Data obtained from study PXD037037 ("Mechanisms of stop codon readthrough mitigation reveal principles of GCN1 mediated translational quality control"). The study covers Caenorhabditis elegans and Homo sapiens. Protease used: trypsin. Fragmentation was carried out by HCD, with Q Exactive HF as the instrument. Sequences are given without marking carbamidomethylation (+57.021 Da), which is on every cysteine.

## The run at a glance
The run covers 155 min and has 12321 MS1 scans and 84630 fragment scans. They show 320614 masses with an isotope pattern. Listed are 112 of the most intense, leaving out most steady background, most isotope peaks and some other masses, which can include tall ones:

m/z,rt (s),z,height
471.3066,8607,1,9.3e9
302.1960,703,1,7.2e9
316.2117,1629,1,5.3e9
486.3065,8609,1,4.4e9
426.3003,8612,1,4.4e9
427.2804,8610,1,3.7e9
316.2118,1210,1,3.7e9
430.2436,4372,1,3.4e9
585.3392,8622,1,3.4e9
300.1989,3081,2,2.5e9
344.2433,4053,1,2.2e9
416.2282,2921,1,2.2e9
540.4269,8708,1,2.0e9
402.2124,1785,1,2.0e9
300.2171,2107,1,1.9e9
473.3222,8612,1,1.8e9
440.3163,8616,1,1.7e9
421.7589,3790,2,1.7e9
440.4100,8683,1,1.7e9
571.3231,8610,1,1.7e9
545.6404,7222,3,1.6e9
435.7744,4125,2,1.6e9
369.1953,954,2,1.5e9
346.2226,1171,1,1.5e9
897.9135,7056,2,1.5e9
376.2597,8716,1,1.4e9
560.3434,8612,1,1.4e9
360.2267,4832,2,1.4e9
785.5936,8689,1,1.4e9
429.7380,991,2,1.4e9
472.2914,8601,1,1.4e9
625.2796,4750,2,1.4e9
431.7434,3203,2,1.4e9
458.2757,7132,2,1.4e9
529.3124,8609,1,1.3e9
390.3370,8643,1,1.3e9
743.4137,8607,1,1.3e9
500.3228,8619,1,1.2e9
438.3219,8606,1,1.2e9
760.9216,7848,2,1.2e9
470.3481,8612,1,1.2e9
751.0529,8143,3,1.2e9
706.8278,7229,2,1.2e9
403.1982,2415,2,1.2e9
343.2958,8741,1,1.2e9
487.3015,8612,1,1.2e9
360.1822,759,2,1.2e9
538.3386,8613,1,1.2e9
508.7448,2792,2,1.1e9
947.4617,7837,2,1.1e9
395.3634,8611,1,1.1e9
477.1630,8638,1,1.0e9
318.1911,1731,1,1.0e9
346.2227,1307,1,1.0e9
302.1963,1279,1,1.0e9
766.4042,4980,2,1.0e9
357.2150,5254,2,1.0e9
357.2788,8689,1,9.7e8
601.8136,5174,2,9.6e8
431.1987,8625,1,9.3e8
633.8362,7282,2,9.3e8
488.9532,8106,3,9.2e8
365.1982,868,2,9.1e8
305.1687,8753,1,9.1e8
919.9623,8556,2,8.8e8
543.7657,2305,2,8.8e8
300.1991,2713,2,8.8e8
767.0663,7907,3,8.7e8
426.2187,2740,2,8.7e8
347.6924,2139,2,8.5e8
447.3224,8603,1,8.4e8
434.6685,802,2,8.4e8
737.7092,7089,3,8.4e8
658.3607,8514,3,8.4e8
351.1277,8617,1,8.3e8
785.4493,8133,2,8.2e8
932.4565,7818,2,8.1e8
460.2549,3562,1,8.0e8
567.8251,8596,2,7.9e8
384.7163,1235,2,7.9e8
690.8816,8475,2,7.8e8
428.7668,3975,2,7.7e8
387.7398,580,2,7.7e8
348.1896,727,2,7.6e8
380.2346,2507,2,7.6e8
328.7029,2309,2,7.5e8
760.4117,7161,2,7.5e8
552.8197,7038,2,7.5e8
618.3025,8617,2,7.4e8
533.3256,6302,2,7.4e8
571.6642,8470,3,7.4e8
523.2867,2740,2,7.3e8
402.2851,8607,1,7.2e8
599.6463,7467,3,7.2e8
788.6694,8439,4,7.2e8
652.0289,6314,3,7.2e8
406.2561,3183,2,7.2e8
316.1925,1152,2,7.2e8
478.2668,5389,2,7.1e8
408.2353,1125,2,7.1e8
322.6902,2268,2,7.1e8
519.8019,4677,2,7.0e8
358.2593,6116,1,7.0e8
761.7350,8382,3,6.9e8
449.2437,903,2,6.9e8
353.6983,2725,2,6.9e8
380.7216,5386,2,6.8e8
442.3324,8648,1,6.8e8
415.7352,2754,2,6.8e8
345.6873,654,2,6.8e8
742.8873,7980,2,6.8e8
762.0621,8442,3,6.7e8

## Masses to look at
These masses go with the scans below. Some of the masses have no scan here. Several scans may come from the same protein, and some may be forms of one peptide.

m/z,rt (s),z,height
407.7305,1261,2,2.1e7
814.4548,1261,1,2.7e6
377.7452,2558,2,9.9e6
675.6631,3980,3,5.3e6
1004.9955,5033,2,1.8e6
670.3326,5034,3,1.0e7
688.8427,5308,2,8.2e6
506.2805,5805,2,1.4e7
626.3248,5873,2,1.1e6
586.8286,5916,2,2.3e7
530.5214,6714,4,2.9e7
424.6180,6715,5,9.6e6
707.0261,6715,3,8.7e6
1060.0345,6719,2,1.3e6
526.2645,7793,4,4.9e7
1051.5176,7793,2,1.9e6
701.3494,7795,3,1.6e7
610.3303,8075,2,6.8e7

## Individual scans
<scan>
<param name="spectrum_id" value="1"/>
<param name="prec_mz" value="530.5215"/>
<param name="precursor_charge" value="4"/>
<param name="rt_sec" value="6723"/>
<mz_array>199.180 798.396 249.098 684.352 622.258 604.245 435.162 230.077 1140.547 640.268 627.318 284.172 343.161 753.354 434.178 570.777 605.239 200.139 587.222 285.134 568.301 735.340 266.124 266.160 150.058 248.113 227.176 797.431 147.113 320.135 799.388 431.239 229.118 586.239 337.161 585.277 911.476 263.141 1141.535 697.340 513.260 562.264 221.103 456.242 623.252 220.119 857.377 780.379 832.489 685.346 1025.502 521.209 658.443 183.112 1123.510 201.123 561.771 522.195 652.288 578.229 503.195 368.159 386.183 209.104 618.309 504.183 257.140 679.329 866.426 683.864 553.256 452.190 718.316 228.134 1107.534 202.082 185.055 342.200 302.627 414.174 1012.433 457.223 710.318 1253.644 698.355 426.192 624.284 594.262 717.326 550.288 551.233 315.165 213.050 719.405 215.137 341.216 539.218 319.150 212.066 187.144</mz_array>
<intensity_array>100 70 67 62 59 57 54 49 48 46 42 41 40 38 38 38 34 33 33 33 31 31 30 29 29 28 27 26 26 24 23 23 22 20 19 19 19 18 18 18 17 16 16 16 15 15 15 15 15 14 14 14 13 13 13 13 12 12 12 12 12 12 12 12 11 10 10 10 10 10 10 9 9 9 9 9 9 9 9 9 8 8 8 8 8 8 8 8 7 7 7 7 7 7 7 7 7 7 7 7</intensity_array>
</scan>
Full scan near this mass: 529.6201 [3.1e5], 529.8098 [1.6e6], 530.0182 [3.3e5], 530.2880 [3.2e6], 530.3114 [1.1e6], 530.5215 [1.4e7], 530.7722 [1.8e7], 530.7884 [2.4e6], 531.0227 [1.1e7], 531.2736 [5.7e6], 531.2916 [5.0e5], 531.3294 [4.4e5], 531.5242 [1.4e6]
Candidate sequences:
1. QHADSTIIIDNLTEHFHK: 99%
Source protein: GST N-terminal domain-containing protein (faxc-1, Q9NA74)
Ions assigned: 147.113 [y1], 187.144 [int TI-CO], 199.180 [int II-CO], 200.139 [int NL-CO], 201.123 [int ID-CO], 202.082 [int DN-CO], 209.104 [int HA], 215.137 [int TI], 227.176 [int II], 228.134 [int NL], 229.118 [int ID], 230.077 [int DN], 248.113 [b2-H2O], 249.098 [b2-NH3], 257.140 [int HF-CO], 266.124 [b2], 266.160 [y2-H2O], 284.172 [y2], 285.134 [int HF], 319.150 [b3-H2O], 320.135 [b3-NH3], 337.161 [b3], 342.200 [int IID], 343.161 [int IDN], 368.159 [int TEH], 431.239 [y3], 434.178 [b4-H2O], 435.162 [b4-NH3], 452.190 [b4], 456.242 [y7²⁺], 513.260 [y8²⁺], 521.209 [b5-H2O], 522.195 [b5-NH3], 539.218 [b5], 550.288 [y4-H2O], 551.233 [int EHFH], 561.771 [y9-H2O²⁺], 562.264 [y9-NH3²⁺], 568.301 [y4], 570.777 [y9²⁺], 618.309 [y10-H2O²⁺], 622.258 [b6-H2O], 623.252 [b6-NH3], 627.318 [y10²⁺], 640.268 [b6], 679.329 [y5-H2O], 683.864 [y11²⁺], 697.340 [y5], 735.340 [b7-H2O], 753.354 [b7], 780.379 [y6-H2O], 798.396 [y6], 866.426 [b8], 911.476 [y7], 1025.502 [y8], 1123.510 [y9-NH3], 1140.547 [y9], 1253.644 [y10]

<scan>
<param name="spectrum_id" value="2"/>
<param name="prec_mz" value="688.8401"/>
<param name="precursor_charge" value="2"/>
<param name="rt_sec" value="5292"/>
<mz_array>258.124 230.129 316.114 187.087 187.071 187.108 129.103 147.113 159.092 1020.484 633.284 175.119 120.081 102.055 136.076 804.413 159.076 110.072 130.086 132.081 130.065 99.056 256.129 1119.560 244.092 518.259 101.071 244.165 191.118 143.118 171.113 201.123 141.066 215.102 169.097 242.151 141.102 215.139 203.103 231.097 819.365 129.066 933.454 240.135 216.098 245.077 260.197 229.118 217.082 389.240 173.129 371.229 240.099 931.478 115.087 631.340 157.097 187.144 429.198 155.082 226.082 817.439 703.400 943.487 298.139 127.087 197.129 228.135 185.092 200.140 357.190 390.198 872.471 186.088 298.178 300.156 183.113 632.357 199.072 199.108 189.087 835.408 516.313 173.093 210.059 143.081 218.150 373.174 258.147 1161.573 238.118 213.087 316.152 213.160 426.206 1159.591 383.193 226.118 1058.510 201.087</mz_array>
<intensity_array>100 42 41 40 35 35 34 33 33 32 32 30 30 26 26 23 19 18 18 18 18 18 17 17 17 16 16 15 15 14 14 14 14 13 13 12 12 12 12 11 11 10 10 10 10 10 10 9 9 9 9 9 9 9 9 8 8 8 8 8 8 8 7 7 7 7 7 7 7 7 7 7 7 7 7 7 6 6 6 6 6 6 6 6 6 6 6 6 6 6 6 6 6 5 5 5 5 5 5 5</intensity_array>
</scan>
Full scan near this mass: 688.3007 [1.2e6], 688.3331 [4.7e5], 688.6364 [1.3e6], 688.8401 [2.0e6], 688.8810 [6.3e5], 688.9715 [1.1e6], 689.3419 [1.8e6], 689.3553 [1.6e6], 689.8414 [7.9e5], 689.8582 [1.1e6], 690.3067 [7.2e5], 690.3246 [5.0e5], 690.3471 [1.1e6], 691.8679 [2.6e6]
Candidate sequences:
1. AWVSEN[Deamidated]GSGVELK: 95%
Source protein: Reticulon-4-interacting protein 1, mitochondrial (rad-8, Q4W4Z2)
Ions assigned: 102.055 [immonium E], 129.103 [y1-H2O], 130.086 [y1-NH3], 147.113 [y1], 159.092 [immonium W], 230.129 [a2], 258.124 [b2], 260.197 [y2], 298.139 [int VSE-H2O], 316.152 [int VSE], 357.190 [b3], 371.229 [y3-H2O], 373.174 [int SGVE], 389.240 [y3], 632.357 [y6], 804.413 [y8], 933.454 [y9], 1020.484 [y10], 1119.560 [y11]

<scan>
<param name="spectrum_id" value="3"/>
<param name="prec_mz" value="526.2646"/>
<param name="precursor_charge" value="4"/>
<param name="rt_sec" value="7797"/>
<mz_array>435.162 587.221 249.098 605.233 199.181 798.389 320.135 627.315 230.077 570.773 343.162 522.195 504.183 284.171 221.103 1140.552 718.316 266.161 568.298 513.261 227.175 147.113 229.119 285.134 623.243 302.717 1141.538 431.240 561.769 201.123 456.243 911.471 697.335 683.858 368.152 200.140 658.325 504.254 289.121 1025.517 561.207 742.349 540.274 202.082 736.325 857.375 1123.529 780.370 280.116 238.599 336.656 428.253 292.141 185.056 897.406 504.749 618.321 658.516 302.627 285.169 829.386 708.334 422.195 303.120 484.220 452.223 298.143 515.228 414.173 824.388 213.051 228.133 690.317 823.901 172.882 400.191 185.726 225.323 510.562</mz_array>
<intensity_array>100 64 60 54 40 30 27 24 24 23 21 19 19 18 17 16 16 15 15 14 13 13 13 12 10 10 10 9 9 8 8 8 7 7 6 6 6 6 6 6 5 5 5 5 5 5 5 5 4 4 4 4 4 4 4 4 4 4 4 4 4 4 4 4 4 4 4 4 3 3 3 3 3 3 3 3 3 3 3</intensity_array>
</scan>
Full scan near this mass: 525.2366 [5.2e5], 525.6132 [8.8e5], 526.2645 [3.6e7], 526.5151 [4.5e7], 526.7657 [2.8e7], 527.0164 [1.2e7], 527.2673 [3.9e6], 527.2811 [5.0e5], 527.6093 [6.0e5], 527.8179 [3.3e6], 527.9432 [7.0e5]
Relative to scan 1, this peptide measures about 17.03 Da lighter. Recurring here: scan 1's y7, y7²⁺, y8, y8²⁺, y9, y9²⁺, y10²⁺ and y11²⁺. Shifted by that mass: that scan's b2 to 249.098, b3 to 320.135, b4 to 435.162, b5 to 522.195, b6 to 623.243.
Candidate sequences:
1. [Gln->pyro-Glu]-QHADSTIIIDNLTEHFHK: 99%
Source protein: GST N-terminal domain-containing protein (faxc-1, Q9NA74)
Ions assigned: 147.113 [y1], 199.181 [int II-CO], 200.140 [int NL-CO], 201.123 [int ID-CO], 202.082 [int DN-CO], 221.103 [a2], 227.175 [int II], 228.133 [int NL], 229.119 [int ID], 230.077 [int DN], 249.098 [b2], 266.161 [y2-H2O], 284.171 [y2], 285.134 [int HF], 292.141 [a3], 303.120 [b6-H2O²⁺], 320.135 [b3], 343.162 [int IDN], 422.195 [int HFH], 431.240 [y3], 435.162 [b4], 456.243 [y7²⁺], 504.183 [b5-H2O], 504.254 [y8-H2O²⁺], 504.749 [y8-NH3²⁺], 513.261 [y8²⁺], 515.228 [int TEHF], 522.195 [b5], 561.769 [y9-H2O²⁺], 568.298 [y4], 570.773 [y9²⁺], 605.233 [b6-H2O], 623.243 [b6], 627.315 [y10²⁺], 683.858 [y11²⁺], 697.335 [y5], 708.334 [a7], 718.316 [b7-H2O], 736.325 [b7], 780.370 [y6-H2O], 798.389 [y6], 911.471 [y7], 1025.517 [y8], 1140.552 [y9]

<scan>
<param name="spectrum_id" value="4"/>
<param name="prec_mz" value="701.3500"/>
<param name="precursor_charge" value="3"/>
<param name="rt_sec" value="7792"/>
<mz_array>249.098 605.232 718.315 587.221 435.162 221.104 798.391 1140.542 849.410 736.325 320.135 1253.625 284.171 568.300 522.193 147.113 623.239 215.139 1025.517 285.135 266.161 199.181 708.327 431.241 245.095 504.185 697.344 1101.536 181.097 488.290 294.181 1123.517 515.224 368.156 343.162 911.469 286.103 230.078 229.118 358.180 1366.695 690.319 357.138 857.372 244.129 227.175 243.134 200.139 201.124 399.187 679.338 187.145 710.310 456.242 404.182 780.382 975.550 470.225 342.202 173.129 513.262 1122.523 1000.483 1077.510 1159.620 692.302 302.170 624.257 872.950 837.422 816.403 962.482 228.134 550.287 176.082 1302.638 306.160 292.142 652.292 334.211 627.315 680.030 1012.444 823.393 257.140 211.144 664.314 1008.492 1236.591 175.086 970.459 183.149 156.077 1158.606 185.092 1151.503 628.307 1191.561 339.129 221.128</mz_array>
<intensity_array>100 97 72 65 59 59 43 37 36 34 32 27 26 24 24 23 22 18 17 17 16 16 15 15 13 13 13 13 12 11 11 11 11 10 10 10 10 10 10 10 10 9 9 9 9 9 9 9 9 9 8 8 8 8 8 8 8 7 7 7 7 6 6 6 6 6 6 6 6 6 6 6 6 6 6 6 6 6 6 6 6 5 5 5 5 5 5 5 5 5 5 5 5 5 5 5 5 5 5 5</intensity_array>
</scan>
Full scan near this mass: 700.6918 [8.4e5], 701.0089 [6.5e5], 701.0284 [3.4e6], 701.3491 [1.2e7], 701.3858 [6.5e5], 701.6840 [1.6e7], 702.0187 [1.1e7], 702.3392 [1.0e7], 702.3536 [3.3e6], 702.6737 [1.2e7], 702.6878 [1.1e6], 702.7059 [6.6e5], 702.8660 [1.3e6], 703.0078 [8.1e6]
Same neutral mass as scan 3, at another charge and at about the same time. The peaks in common include that scan's y5, y6, y7, y7²⁺, y8, y8²⁺, y9 and y10²⁺.
Candidate sequences:
1. [Gln->pyro-Glu]-QHADSTIIIDNLTEHFHK: 99%
Source protein: GST N-terminal domain-containing protein (faxc-1, Q9NA74)
Ions assigned: 147.113 [y1], 187.145 [int TI-CO], 199.181 [int II-CO], 200.139 [int NL-CO], 201.124 [int ID-CO], 215.139 [int TI], 221.104 [a2], 227.175 [int II], 228.134 [int NL], 229.118 [int ID], 230.078 [int DN], 249.098 [b2], 257.140 [int HF-CO], 266.161 [y2-H2O], 284.171 [y2], 285.135 [int HF], 292.142 [a3], 302.170 [int STI], 320.135 [b3], 342.202 [int IID], 343.162 [int IDN], 368.156 [int TEH], 431.241 [y3], 435.162 [b4], 456.242 [y7²⁺], 504.185 [b5-H2O], 513.262 [y8²⁺], 515.224 [int TEHF], 522.193 [b5], 550.287 [y4-H2O], 568.300 [y4], 605.232 [b6-H2O], 623.239 [b6], 627.315 [y10²⁺], 679.338 [y5-H2O], 697.344 [y5], 708.327 [a7], 718.315 [b7-H2O], 736.325 [b7], 780.382 [y6-H2O], 798.391 [y6], 849.410 [b8], 911.469 [y7], 962.482 [b9], 1008.492 [y8-NH3], 1025.517 [y8], 1077.510 [b10], 1122.523 [y9-H2O], 1123.517 [y9-NH3], 1140.542 [y9], 1191.561 [b11], 1236.591 [y10-NH3], 1253.625 [y10], 1366.695 [y11]

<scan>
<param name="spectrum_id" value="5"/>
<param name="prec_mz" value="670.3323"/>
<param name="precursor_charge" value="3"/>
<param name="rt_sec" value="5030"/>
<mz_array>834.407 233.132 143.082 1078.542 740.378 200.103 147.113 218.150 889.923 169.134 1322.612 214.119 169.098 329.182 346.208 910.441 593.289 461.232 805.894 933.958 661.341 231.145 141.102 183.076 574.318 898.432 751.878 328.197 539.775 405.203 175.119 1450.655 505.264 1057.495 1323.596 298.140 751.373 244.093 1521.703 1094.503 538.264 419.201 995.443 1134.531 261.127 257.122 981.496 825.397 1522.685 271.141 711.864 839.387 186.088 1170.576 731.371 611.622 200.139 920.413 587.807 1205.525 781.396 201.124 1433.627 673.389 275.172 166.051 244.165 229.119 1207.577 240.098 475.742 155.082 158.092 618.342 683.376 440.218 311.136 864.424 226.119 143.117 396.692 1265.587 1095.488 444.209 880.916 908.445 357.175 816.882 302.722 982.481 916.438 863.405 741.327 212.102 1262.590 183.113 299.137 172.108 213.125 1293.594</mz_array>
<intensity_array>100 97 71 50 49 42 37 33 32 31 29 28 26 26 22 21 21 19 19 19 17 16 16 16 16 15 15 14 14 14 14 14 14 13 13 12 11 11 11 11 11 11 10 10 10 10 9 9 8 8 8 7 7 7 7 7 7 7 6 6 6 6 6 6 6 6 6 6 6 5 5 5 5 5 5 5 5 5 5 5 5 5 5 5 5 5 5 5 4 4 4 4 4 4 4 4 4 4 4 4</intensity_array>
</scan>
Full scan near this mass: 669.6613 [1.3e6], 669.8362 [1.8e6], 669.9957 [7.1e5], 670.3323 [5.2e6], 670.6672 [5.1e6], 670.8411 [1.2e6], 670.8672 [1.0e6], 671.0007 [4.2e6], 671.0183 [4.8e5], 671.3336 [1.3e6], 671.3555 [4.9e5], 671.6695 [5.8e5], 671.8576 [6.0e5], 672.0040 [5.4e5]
Candidate sequences:
1. AAAQGMGTFSREEVLDQAK: 99%
Source protein: GST N-terminal domain-containing protein (faxc-1, Q9NA74)
Ions assigned: 143.082 [b2], 147.113 [y1], 158.092 [int QG-CO], 172.108 [int AQ-CO], 186.088 [int QG], 200.103 [int AQ], 200.139 [y2-H2O], 201.124 [y2-NH3], 214.119 [b3], 218.150 [y2], 229.119 [int EV], 244.093 [int DQ], 271.141 [int AAQ], 328.197 [y6-H2O²⁺], 329.182 [y3-NH3], 346.208 [y3], 357.175 [int LDQ], 444.209 [y4-NH3], 461.232 [y4], 574.318 [y5], 587.807 [y10²⁺], 661.341 [y11²⁺], 673.389 [y6], 711.864 [y12²⁺], 731.371 [y13-H2O²⁺], 740.378 [y13²⁺], 805.894 [y14²⁺], 825.397 [y15-H2O²⁺], 834.407 [y15²⁺], 889.923 [y16-NH3²⁺], 898.432 [y16²⁺], 933.958 [y17²⁺]

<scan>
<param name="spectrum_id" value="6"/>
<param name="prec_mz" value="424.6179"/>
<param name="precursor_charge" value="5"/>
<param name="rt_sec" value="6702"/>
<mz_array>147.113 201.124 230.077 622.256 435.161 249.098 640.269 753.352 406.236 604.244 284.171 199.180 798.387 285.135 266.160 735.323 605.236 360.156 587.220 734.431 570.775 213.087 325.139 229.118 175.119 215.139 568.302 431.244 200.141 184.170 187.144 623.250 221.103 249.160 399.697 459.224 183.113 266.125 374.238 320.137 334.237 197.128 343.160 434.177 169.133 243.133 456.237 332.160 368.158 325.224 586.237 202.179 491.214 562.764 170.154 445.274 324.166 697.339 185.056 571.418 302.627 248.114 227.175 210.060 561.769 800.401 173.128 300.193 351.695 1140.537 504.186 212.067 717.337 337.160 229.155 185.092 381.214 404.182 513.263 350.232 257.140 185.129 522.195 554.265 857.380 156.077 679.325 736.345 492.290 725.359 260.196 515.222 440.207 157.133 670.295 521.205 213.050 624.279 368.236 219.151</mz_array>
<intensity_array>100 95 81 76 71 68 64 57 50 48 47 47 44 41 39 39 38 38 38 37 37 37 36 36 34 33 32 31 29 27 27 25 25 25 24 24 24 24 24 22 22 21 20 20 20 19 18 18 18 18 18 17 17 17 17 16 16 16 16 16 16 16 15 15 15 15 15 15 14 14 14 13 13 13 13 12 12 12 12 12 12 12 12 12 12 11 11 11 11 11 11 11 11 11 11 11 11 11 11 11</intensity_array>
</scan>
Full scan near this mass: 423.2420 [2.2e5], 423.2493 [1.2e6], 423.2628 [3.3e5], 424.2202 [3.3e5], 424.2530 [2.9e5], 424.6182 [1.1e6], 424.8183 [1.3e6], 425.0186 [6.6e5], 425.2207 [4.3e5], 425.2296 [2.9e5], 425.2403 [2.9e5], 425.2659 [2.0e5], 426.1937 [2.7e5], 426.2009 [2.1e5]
Same neutral mass as scan 1, at another charge and at about the same time. Recurring here: scan 1's y3, y4, y5, y6, y7²⁺, y8²⁺, y9 and y9²⁺.
Candidate sequences:
1. QHADSTIIIDNLTEHFHK: 99%
Source protein: GST N-terminal domain-containing protein (faxc-1, Q9NA74)
Ions assigned: 147.113 [y1], 248.114 [b2-H2O], 249.098 [b2-NH3], 266.125 [b2], 266.160 [y2-H2O], 284.171 [y2], 320.137 [b3-NH3], 337.160 [b3], 343.160 [int IDN], 368.158 [int TEH], 399.697 [y6²⁺], 431.244 [y3], 434.177 [b4-H2O], 435.161 [b4-NH3], 456.237 [y7²⁺], 513.263 [y8²⁺], 515.222 [int TEHF], 521.205 [b5-H2O], 522.195 [b5-NH3], 561.769 [y9-H2O²⁺], 568.302 [y4], 570.775 [y9²⁺], 622.256 [b6-H2O], 623.250 [b6-NH3], 640.269 [b6], 679.325 [y5-H2O], 697.339 [y5], 725.359 [a7], 753.352 [b7], 798.387 [y6], 1140.537 [y9]

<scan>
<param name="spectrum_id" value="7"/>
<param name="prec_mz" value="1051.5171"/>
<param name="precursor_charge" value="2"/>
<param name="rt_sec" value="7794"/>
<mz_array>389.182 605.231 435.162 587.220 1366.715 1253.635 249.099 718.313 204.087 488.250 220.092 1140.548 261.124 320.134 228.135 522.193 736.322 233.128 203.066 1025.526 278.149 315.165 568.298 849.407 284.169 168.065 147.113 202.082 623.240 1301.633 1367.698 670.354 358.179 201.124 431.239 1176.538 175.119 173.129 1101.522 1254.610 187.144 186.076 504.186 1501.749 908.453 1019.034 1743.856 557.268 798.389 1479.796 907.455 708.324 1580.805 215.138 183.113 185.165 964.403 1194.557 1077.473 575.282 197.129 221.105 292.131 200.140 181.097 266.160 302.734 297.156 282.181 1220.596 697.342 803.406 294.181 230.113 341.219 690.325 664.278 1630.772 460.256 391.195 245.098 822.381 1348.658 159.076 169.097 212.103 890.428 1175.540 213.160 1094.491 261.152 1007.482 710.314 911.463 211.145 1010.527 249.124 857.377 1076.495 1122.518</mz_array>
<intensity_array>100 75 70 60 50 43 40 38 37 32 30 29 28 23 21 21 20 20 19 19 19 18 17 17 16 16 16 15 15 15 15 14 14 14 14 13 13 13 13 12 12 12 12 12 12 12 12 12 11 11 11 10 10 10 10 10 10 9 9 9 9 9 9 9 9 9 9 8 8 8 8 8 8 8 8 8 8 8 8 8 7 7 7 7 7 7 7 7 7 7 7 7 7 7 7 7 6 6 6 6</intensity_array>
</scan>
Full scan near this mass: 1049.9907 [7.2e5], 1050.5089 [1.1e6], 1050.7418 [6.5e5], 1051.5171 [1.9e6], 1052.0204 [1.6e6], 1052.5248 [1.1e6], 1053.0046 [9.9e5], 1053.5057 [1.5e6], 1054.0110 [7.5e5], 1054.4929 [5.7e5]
Same neutral mass as scan 4, in a different charge state and at about the same time. The peaks in common include scan 4's y4, y5, y6, y7, y8, y9, y10 and y11.
Candidate sequences:
1. [Gln->pyro-Glu]-QHADSTIIIDNLTEHFHK: 99%
Source protein: GST N-terminal domain-containing protein (faxc-1, Q9NA74)
Ions assigned: 147.113 [y1], 221.105 [a2], 249.099 [b2], 266.160 [y2-H2O], 284.169 [y2], 320.134 [b3], 431.239 [y3], 435.162 [b4], 504.186 [b5-H2O], 522.193 [b5], 568.298 [y4], 605.231 [b6-H2O], 623.240 [b6], 697.342 [y5], 718.313 [b7-H2O], 736.322 [b7], 798.389 [y6], 849.407 [b8], 911.463 [y7], 1025.526 [y8], 1122.518 [y9-H2O], 1140.548 [y9], 1253.635 [y10], 1366.715 [y11], 1479.796 [y12]

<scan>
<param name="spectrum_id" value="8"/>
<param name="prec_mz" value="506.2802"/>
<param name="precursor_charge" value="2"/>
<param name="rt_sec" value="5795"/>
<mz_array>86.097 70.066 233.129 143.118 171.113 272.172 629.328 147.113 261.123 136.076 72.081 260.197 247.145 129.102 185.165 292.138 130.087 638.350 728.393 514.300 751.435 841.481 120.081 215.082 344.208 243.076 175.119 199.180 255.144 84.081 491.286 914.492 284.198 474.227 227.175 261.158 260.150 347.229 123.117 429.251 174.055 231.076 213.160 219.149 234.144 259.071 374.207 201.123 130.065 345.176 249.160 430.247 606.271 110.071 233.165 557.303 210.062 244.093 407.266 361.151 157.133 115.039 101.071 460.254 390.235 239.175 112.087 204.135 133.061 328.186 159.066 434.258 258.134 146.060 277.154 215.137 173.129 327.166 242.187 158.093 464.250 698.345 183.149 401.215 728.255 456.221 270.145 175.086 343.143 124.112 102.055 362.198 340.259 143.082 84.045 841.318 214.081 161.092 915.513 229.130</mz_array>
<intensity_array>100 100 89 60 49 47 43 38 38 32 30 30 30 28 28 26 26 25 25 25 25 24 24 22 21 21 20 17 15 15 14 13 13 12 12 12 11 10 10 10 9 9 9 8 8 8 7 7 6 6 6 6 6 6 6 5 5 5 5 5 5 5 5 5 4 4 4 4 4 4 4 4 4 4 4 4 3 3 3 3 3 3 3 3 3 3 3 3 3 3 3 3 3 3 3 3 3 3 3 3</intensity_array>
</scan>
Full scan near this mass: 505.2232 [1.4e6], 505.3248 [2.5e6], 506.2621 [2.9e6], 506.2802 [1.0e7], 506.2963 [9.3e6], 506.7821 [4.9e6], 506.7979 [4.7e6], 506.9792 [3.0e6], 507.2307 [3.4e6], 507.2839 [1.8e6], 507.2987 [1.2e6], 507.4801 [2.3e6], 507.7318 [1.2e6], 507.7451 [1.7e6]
Candidate sequences:
1. PYLFGSSIK: 99%
Source protein: GST N-terminal domain-containing protein (faxc-1, Q9NA74)
Ions assigned: 70.066 [immonium P], 84.081 [immonium K-NH3], 86.097 [immonium L/I], 120.081 [immonium F], 129.102 [y1-H2O], 130.087 [y1-NH3], 136.076 [immonium Y], 147.113 [y1], 233.129 [a2], 242.187 [y2-H2O], 260.197 [y2], 261.123 [b2], 345.176 [int GSSI], 347.229 [y3], 374.207 [b3], 434.258 [y4], 491.286 [y5], 638.350 [y6], 751.435 [y7], 914.492 [y8]

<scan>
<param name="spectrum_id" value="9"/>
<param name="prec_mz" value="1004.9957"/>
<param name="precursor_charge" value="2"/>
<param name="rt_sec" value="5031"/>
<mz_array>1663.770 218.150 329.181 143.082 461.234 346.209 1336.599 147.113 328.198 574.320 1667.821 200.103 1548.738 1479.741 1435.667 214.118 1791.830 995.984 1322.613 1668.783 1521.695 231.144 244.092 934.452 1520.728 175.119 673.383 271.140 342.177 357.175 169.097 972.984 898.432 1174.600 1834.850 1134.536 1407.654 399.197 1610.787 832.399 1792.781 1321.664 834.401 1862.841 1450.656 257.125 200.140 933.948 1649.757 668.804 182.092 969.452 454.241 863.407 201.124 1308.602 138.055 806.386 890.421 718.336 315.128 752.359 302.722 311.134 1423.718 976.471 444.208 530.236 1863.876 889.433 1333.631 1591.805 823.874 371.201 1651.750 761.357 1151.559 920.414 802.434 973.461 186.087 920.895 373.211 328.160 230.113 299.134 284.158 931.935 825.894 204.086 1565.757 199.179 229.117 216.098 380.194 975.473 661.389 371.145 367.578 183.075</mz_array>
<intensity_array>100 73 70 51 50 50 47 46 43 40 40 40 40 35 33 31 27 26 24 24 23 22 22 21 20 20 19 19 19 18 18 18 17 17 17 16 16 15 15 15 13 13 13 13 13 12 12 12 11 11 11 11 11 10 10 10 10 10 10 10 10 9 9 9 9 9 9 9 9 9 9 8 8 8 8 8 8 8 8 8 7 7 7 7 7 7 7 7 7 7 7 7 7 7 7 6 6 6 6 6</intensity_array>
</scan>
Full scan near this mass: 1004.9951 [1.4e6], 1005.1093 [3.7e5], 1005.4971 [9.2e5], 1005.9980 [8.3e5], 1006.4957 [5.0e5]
The same neutral mass as scan 5, at another charge and at about the same time. The peaks in common include that scan's y2, y3, y4, y5, y6, y15²⁺, y16²⁺ and y17²⁺.
Candidate sequences:
1. AAAQGMGTFSREEVLDQAK: 99%
Source protein: GST N-terminal domain-containing protein (faxc-1, Q9NA74)
Ions assigned: 143.082 [b2], 147.113 [y1], 186.087 [int QG], 200.103 [int AQ], 200.140 [y2-H2O], 201.124 [y2-NH3], 214.118 [b3], 216.098 [int DQ-CO], 218.150 [y2], 229.117 [int EV], 244.092 [int DQ], 257.125 [int AQG], 271.140 [int AAQ], 315.128 [int DQA], 328.160 [int AAQG], 328.198 [y3-H2O], 329.181 [y3-NH3], 342.177 [b4], 346.209 [y3], 357.175 [int LDQ], 371.201 [a5], 399.197 [b5], 444.208 [y4-NH3], 461.234 [y4], 530.236 [b6], 574.320 [y5], 668.804 [b13²⁺], 673.383 [y6], 718.336 [b14²⁺], 802.434 [y7], 823.874 [b16-NH3²⁺], 825.894 [y15-NH3²⁺], 832.399 [b16²⁺], 834.401 [y15²⁺], 889.433 [y16-H2O²⁺], 898.432 [y16²⁺], 931.935 [b18²⁺], 933.948 [y17²⁺], 934.452 [y17²⁺+i], 995.984 [parent-H2O²⁺], 1174.600 [y10], 1308.602 [a13], 1321.664 [y11], 1336.599 [b13], 1435.667 [b14], 1479.741 [y13], 1548.738 [b15], 1610.787 [y14], 1663.770 [b16], 1667.821 [y15], 1791.830 [b17], 1862.841 [b18]

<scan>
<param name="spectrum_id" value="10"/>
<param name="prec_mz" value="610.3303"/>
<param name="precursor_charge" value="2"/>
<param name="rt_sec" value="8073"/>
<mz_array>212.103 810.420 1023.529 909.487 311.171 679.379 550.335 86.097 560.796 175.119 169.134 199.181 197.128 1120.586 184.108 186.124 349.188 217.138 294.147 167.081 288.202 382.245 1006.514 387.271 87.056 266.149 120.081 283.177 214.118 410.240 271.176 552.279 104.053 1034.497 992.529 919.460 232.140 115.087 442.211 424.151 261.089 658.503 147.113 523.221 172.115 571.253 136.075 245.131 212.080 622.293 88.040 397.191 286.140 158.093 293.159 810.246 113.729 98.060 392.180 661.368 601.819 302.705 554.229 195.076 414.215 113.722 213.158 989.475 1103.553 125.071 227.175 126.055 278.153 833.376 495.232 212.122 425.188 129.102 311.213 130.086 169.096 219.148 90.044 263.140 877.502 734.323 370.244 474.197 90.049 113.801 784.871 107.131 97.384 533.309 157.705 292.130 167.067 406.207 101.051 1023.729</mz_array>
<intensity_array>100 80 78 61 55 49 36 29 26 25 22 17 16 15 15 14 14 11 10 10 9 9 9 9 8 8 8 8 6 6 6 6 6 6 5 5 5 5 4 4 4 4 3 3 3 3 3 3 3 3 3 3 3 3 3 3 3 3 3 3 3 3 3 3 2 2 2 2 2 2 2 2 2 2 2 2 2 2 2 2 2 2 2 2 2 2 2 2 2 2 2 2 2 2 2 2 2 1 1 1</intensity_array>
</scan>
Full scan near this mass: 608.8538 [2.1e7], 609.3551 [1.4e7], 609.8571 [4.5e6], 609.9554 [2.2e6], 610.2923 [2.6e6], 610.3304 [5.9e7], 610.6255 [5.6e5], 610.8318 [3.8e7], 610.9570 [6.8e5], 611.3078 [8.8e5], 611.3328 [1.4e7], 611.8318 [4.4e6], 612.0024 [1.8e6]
Candidate sequences:
1. VPNVMEYVIR: 99%
Source protein: GST N-terminal domain-containing protein (faxc-1, Q9NA74)
Ions assigned: 86.097 [immonium L/I], 87.056 [immonium N], 104.053 [immonium M], 136.075 [immonium Y], 158.093 [y1-NH3], 169.134 [a2], 175.119 [y1], 184.108 [int PN-CO], 186.124 [int NV-CO], 197.128 [b2], 212.103 [int PN], 213.158 [int VI], 214.118 [int NV], 261.089 [int ME], 263.140 [int YV], 271.176 [y2-NH3], 283.177 [a3], 288.202 [y2], 293.159 [b3-H2O], 294.147 [b3-NH3], 311.171 [b3], 370.244 [y3-NH3], 382.245 [a4], 387.271 [y3], 392.180 [int EYV], 410.240 [b4], 424.151 [int MEY], 442.211 [int PNVM], 523.221 [int VMEY], 533.309 [y4-NH3], 550.335 [y4], 552.279 [y9-NH3²⁺], 560.796 [y9²⁺], 571.253 [int PNVME], 601.819 [parent-NH3²⁺], 661.368 [y5-H2O], 679.379 [y5], 734.323 [int PNVMEY], 810.420 [y6], 909.487 [y7], 1023.529 [y8], 1103.553 [y9-NH3], 1120.586 [y9]

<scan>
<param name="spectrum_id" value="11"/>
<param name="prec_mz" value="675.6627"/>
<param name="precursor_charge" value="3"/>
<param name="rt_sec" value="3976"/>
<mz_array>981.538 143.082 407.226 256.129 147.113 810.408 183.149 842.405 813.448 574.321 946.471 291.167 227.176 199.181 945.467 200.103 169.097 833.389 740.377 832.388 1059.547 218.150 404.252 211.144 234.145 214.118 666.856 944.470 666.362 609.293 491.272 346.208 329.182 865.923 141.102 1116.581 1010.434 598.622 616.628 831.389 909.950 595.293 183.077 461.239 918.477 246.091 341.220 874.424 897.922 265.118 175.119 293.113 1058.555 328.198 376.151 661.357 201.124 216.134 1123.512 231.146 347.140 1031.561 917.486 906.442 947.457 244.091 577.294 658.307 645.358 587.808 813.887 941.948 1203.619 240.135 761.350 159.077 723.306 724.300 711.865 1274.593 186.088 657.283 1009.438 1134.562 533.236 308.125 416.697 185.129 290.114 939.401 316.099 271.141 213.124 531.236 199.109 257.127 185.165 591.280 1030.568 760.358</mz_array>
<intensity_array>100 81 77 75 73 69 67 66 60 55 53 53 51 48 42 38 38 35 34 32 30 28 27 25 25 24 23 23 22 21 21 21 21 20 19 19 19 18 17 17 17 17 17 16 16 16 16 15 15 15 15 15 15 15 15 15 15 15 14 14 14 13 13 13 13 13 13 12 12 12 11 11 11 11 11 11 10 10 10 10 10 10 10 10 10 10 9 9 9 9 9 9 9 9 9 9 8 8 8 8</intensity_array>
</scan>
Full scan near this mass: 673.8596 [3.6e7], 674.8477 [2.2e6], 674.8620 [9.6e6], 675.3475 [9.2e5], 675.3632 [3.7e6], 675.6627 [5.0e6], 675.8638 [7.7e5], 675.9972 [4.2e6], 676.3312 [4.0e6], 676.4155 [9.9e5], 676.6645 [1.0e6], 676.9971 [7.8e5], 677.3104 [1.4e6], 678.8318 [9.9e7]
Against scan 9, this peptide measures about 15.99 Da heavier. Recurring here: scan 9's b2, b3, y1, y2, y3, y4 and y5. Moved by the same mass, divided by the ion's charge: scan 9's y15²⁺ to 842.405, y16²⁺ to 906.442, y17²⁺ to 941.948.
Candidate sequences:
1. AAAQGM[Oxidation]GTFSREEVLDQAK: 99%
Source protein: GST N-terminal domain-containing protein (faxc-1, Q9NA74)
Ions assigned: 143.082 [b2], 147.113 [y1], 201.124 [y2-NH3], 214.118 [b3], 218.150 [y2], 257.127 [int AQG], 271.141 [int AAQ], 328.198 [y3-H2O], 329.182 [y3-NH3], 346.208 [y3], 461.239 [y4], 574.321 [y5], 587.808 [y10²⁺], 711.865 [y12²⁺], 740.377 [y13²⁺], 810.408 [y15-CH4SO²⁺], 813.887 [y14²⁺], 831.389 [b16-H2O²⁺], 842.405 [y15²⁺], 897.922 [y16-NH3²⁺], 906.442 [y16²⁺], 909.950 [y17-CH4SO²⁺], 941.948 [y17²⁺]

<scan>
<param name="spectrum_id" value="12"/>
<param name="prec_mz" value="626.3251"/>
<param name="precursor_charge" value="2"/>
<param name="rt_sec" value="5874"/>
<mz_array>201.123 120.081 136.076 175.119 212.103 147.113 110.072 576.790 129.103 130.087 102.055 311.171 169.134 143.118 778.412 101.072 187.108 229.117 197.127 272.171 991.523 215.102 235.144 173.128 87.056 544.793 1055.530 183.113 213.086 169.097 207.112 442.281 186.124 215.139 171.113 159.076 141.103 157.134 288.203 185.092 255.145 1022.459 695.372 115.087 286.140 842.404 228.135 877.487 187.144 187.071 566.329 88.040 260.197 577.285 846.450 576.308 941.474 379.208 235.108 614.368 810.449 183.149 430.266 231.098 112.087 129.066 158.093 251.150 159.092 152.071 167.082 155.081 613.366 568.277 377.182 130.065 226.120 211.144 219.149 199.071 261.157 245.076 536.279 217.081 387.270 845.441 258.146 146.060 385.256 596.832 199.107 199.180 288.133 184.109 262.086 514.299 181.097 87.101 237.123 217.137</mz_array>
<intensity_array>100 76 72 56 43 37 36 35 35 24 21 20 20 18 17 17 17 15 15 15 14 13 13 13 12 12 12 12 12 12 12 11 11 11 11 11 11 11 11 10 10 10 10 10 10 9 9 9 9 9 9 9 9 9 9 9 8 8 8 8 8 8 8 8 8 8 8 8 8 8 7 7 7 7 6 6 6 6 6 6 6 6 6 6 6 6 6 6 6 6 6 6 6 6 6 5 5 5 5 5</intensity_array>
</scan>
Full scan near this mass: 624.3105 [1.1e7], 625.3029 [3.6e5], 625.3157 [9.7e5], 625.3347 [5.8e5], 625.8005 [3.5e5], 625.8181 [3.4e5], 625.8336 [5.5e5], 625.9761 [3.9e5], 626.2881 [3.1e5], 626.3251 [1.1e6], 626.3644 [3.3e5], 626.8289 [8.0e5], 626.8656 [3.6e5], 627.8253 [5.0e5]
Compared with scan 10, the neutral mass is about 31.99 Da heavier. Recurring here: scan 10's b2, b3, y1, y2 and y3. Shifted by that mass, divided by the ion's charge: that scan's y6 to 842.404, y7 to 941.474, y8 to 1055.530, y9²⁺ to 576.790.
Candidate sequences:
1. VPNVM[Dioxidation]EYVIR: 90%
Source protein: GST N-terminal domain-containing protein (faxc-1, Q9NA74)
Ions assigned: 87.056 [immonium N], 102.055 [immonium E], 112.087 [immonium R-NH3], 136.076 [immonium Y], 158.093 [y1-NH3], 169.134 [a2], 175.119 [y1], 197.127 [b2], 288.203 [y2], 311.171 [b3], 387.270 [y3], 568.277 [y9-NH3²⁺], 576.790 [y9²⁺], 842.404 [y6], 941.474 [y7], 1055.530 [y8]

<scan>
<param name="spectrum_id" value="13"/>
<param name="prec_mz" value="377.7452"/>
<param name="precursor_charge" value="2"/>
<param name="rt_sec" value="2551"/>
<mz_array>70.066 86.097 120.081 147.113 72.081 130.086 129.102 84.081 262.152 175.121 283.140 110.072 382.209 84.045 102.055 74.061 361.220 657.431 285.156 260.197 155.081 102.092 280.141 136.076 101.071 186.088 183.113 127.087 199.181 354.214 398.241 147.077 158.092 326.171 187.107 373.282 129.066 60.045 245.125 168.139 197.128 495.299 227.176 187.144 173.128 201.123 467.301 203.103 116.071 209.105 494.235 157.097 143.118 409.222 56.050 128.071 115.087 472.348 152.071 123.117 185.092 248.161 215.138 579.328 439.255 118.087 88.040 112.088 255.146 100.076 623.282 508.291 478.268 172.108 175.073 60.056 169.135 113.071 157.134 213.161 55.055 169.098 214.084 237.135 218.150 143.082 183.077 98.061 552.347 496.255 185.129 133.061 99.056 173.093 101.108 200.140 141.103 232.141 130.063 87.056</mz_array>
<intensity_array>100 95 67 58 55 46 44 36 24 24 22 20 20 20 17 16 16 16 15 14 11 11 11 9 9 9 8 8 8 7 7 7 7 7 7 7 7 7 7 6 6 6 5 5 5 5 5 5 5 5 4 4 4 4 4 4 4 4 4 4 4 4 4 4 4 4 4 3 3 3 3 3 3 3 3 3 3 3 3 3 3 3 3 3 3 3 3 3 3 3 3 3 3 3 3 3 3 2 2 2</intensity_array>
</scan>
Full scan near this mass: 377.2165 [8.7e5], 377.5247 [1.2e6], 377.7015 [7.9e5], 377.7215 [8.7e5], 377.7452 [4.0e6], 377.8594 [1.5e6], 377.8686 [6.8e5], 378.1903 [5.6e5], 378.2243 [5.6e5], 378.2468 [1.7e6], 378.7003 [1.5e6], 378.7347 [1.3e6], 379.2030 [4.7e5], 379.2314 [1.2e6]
Candidate sequences:
1. PGQVLLK: 98%
Source protein: Reticulon-4-interacting protein 1, mitochondrial (rad-8, Q4W4Z2) (or a close relative)
Ions assigned: 70.066 [immonium P], 72.081 [immonium V], 84.045 [immonium Q-NH3], 84.081 [immonium K-NH3], 86.097 [immonium L/I], 101.071 [immonium Q], 101.108 [immonium K], 127.087 [a2], 129.102 [y1-H2O], 130.086 [y1-NH3], 147.113 [y1], 155.081 [b2], 158.092 [int GQ-CO], 186.088 [int GQ], 199.181 [int LL-CO], 213.161 [int VL], 227.176 [int LL], 255.146 [a3], 260.197 [y2], 283.140 [b3], 285.156 [int GQV], 354.214 [a4], 373.282 [y3], 382.209 [b4], 398.241 [int GQVL], 472.348 [y4], 478.268 [b5-NH3], 657.431 [y6]

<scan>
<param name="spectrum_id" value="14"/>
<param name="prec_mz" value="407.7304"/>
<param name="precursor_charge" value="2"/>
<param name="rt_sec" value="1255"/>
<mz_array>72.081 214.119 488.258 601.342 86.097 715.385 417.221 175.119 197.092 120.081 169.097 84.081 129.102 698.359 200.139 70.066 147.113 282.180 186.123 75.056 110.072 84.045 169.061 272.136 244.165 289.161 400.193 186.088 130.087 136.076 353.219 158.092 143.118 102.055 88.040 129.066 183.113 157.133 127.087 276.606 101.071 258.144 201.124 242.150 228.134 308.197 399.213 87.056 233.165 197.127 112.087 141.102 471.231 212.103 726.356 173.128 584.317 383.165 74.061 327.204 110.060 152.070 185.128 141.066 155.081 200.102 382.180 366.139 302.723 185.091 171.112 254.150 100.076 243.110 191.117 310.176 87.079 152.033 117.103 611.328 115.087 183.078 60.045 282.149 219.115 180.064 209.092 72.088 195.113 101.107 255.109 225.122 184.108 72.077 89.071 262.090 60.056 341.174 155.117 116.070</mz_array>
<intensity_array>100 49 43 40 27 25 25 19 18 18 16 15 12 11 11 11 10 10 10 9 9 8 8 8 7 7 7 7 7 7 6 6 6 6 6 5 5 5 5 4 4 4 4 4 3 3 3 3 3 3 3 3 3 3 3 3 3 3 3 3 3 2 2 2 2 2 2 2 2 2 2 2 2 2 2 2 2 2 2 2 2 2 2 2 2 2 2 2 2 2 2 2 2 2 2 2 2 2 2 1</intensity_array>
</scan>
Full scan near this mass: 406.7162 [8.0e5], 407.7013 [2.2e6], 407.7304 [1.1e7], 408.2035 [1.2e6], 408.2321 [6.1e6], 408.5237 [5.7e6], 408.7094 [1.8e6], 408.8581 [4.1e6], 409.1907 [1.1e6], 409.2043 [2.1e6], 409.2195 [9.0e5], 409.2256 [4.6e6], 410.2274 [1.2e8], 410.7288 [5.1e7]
Candidate sequences:
1. VNLAQNR: 99%
Source protein: RRM domain-containing protein (rbm-3.2, O45713)
Ions assigned: 72.081 [immonium V], 84.045 [immonium Q-NH3], 86.097 [immonium L/I], 87.056 [immonium N], 101.071 [immonium Q], 112.087 [immonium R-NH3], 157.133 [int LA-CO], 158.092 [y1-NH3], 175.119 [y1], 185.128 [int LA], 186.123 [a2], 197.092 [b2-NH3], 200.102 [int AQ], 200.139 [int NL-CO], 214.119 [b2], 228.134 [int NL], 243.110 [int QN], 272.136 [y2-NH3], 289.161 [y2], 310.176 [b3-NH3], 327.204 [b3], 399.213 [parent-NH3²⁺], 400.193 [y3-NH3], 417.221 [y3], 471.231 [y4-NH3], 488.258 [y4], 584.317 [y5-NH3], 601.342 [y5], 698.359 [y6-NH3], 715.385 [y6]

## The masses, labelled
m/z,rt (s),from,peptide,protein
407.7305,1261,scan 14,VNLAQNR,rbm-3.2
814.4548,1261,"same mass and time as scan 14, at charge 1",VNLAQNR,rbm-3.2
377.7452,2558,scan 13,PGQVLLK,rad-8 (or a close relative)
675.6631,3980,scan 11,AAAQGM[Oxidation]GTFSREEVLDQAK,faxc-1
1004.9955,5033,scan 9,AAAQGMGTFSREEVLDQAK,faxc-1
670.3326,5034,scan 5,AAAQGMGTFSREEVLDQAK,faxc-1
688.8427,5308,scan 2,AWVSEN[Deamidated]GSGVELK,rad-8
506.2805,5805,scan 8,PYLFGSSIK,faxc-1
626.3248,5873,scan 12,VPNVM[Dioxidation]EYVIR,faxc-1
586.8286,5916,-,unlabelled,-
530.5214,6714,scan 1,QHADSTIIIDNLTEHFHK,faxc-1
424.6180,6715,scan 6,QHADSTIIIDNLTEHFHK,faxc-1
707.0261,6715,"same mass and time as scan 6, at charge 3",QHADSTIIIDNLTEHFHK,faxc-1
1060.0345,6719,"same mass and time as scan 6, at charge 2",QHADSTIIIDNLTEHFHK,faxc-1
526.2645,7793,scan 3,[Gln->pyro-Glu]-QHADSTIIIDNLTEHFHK,faxc-1
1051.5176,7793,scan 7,[Gln->pyro-Glu]-QHADSTIIIDNLTEHFHK,faxc-1
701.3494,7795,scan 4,[Gln->pyro-Glu]-QHADSTIIIDNLTEHFHK,faxc-1
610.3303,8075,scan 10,VPNVMEYVIR,faxc-1

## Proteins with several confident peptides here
- Scans 1, 3, 4, 5, 6, 7, 8, 9, 10, 11 and 12: 4 peptides of GST N-terminal domain-containing protein (faxc-1, Q9NA74). These scans cover residues 73-90, 164-182, 196-204 and 235-244 of its 269 residues.
- Scans 2 and 13: 2 peptides of Reticulon-4-interacting protein 1, mitochondrial (rad-8, Q4W4Z2). These scans cover residues 20-32 and 42-48 of its 366 residues. 1 of the peptides could also come from a close relative.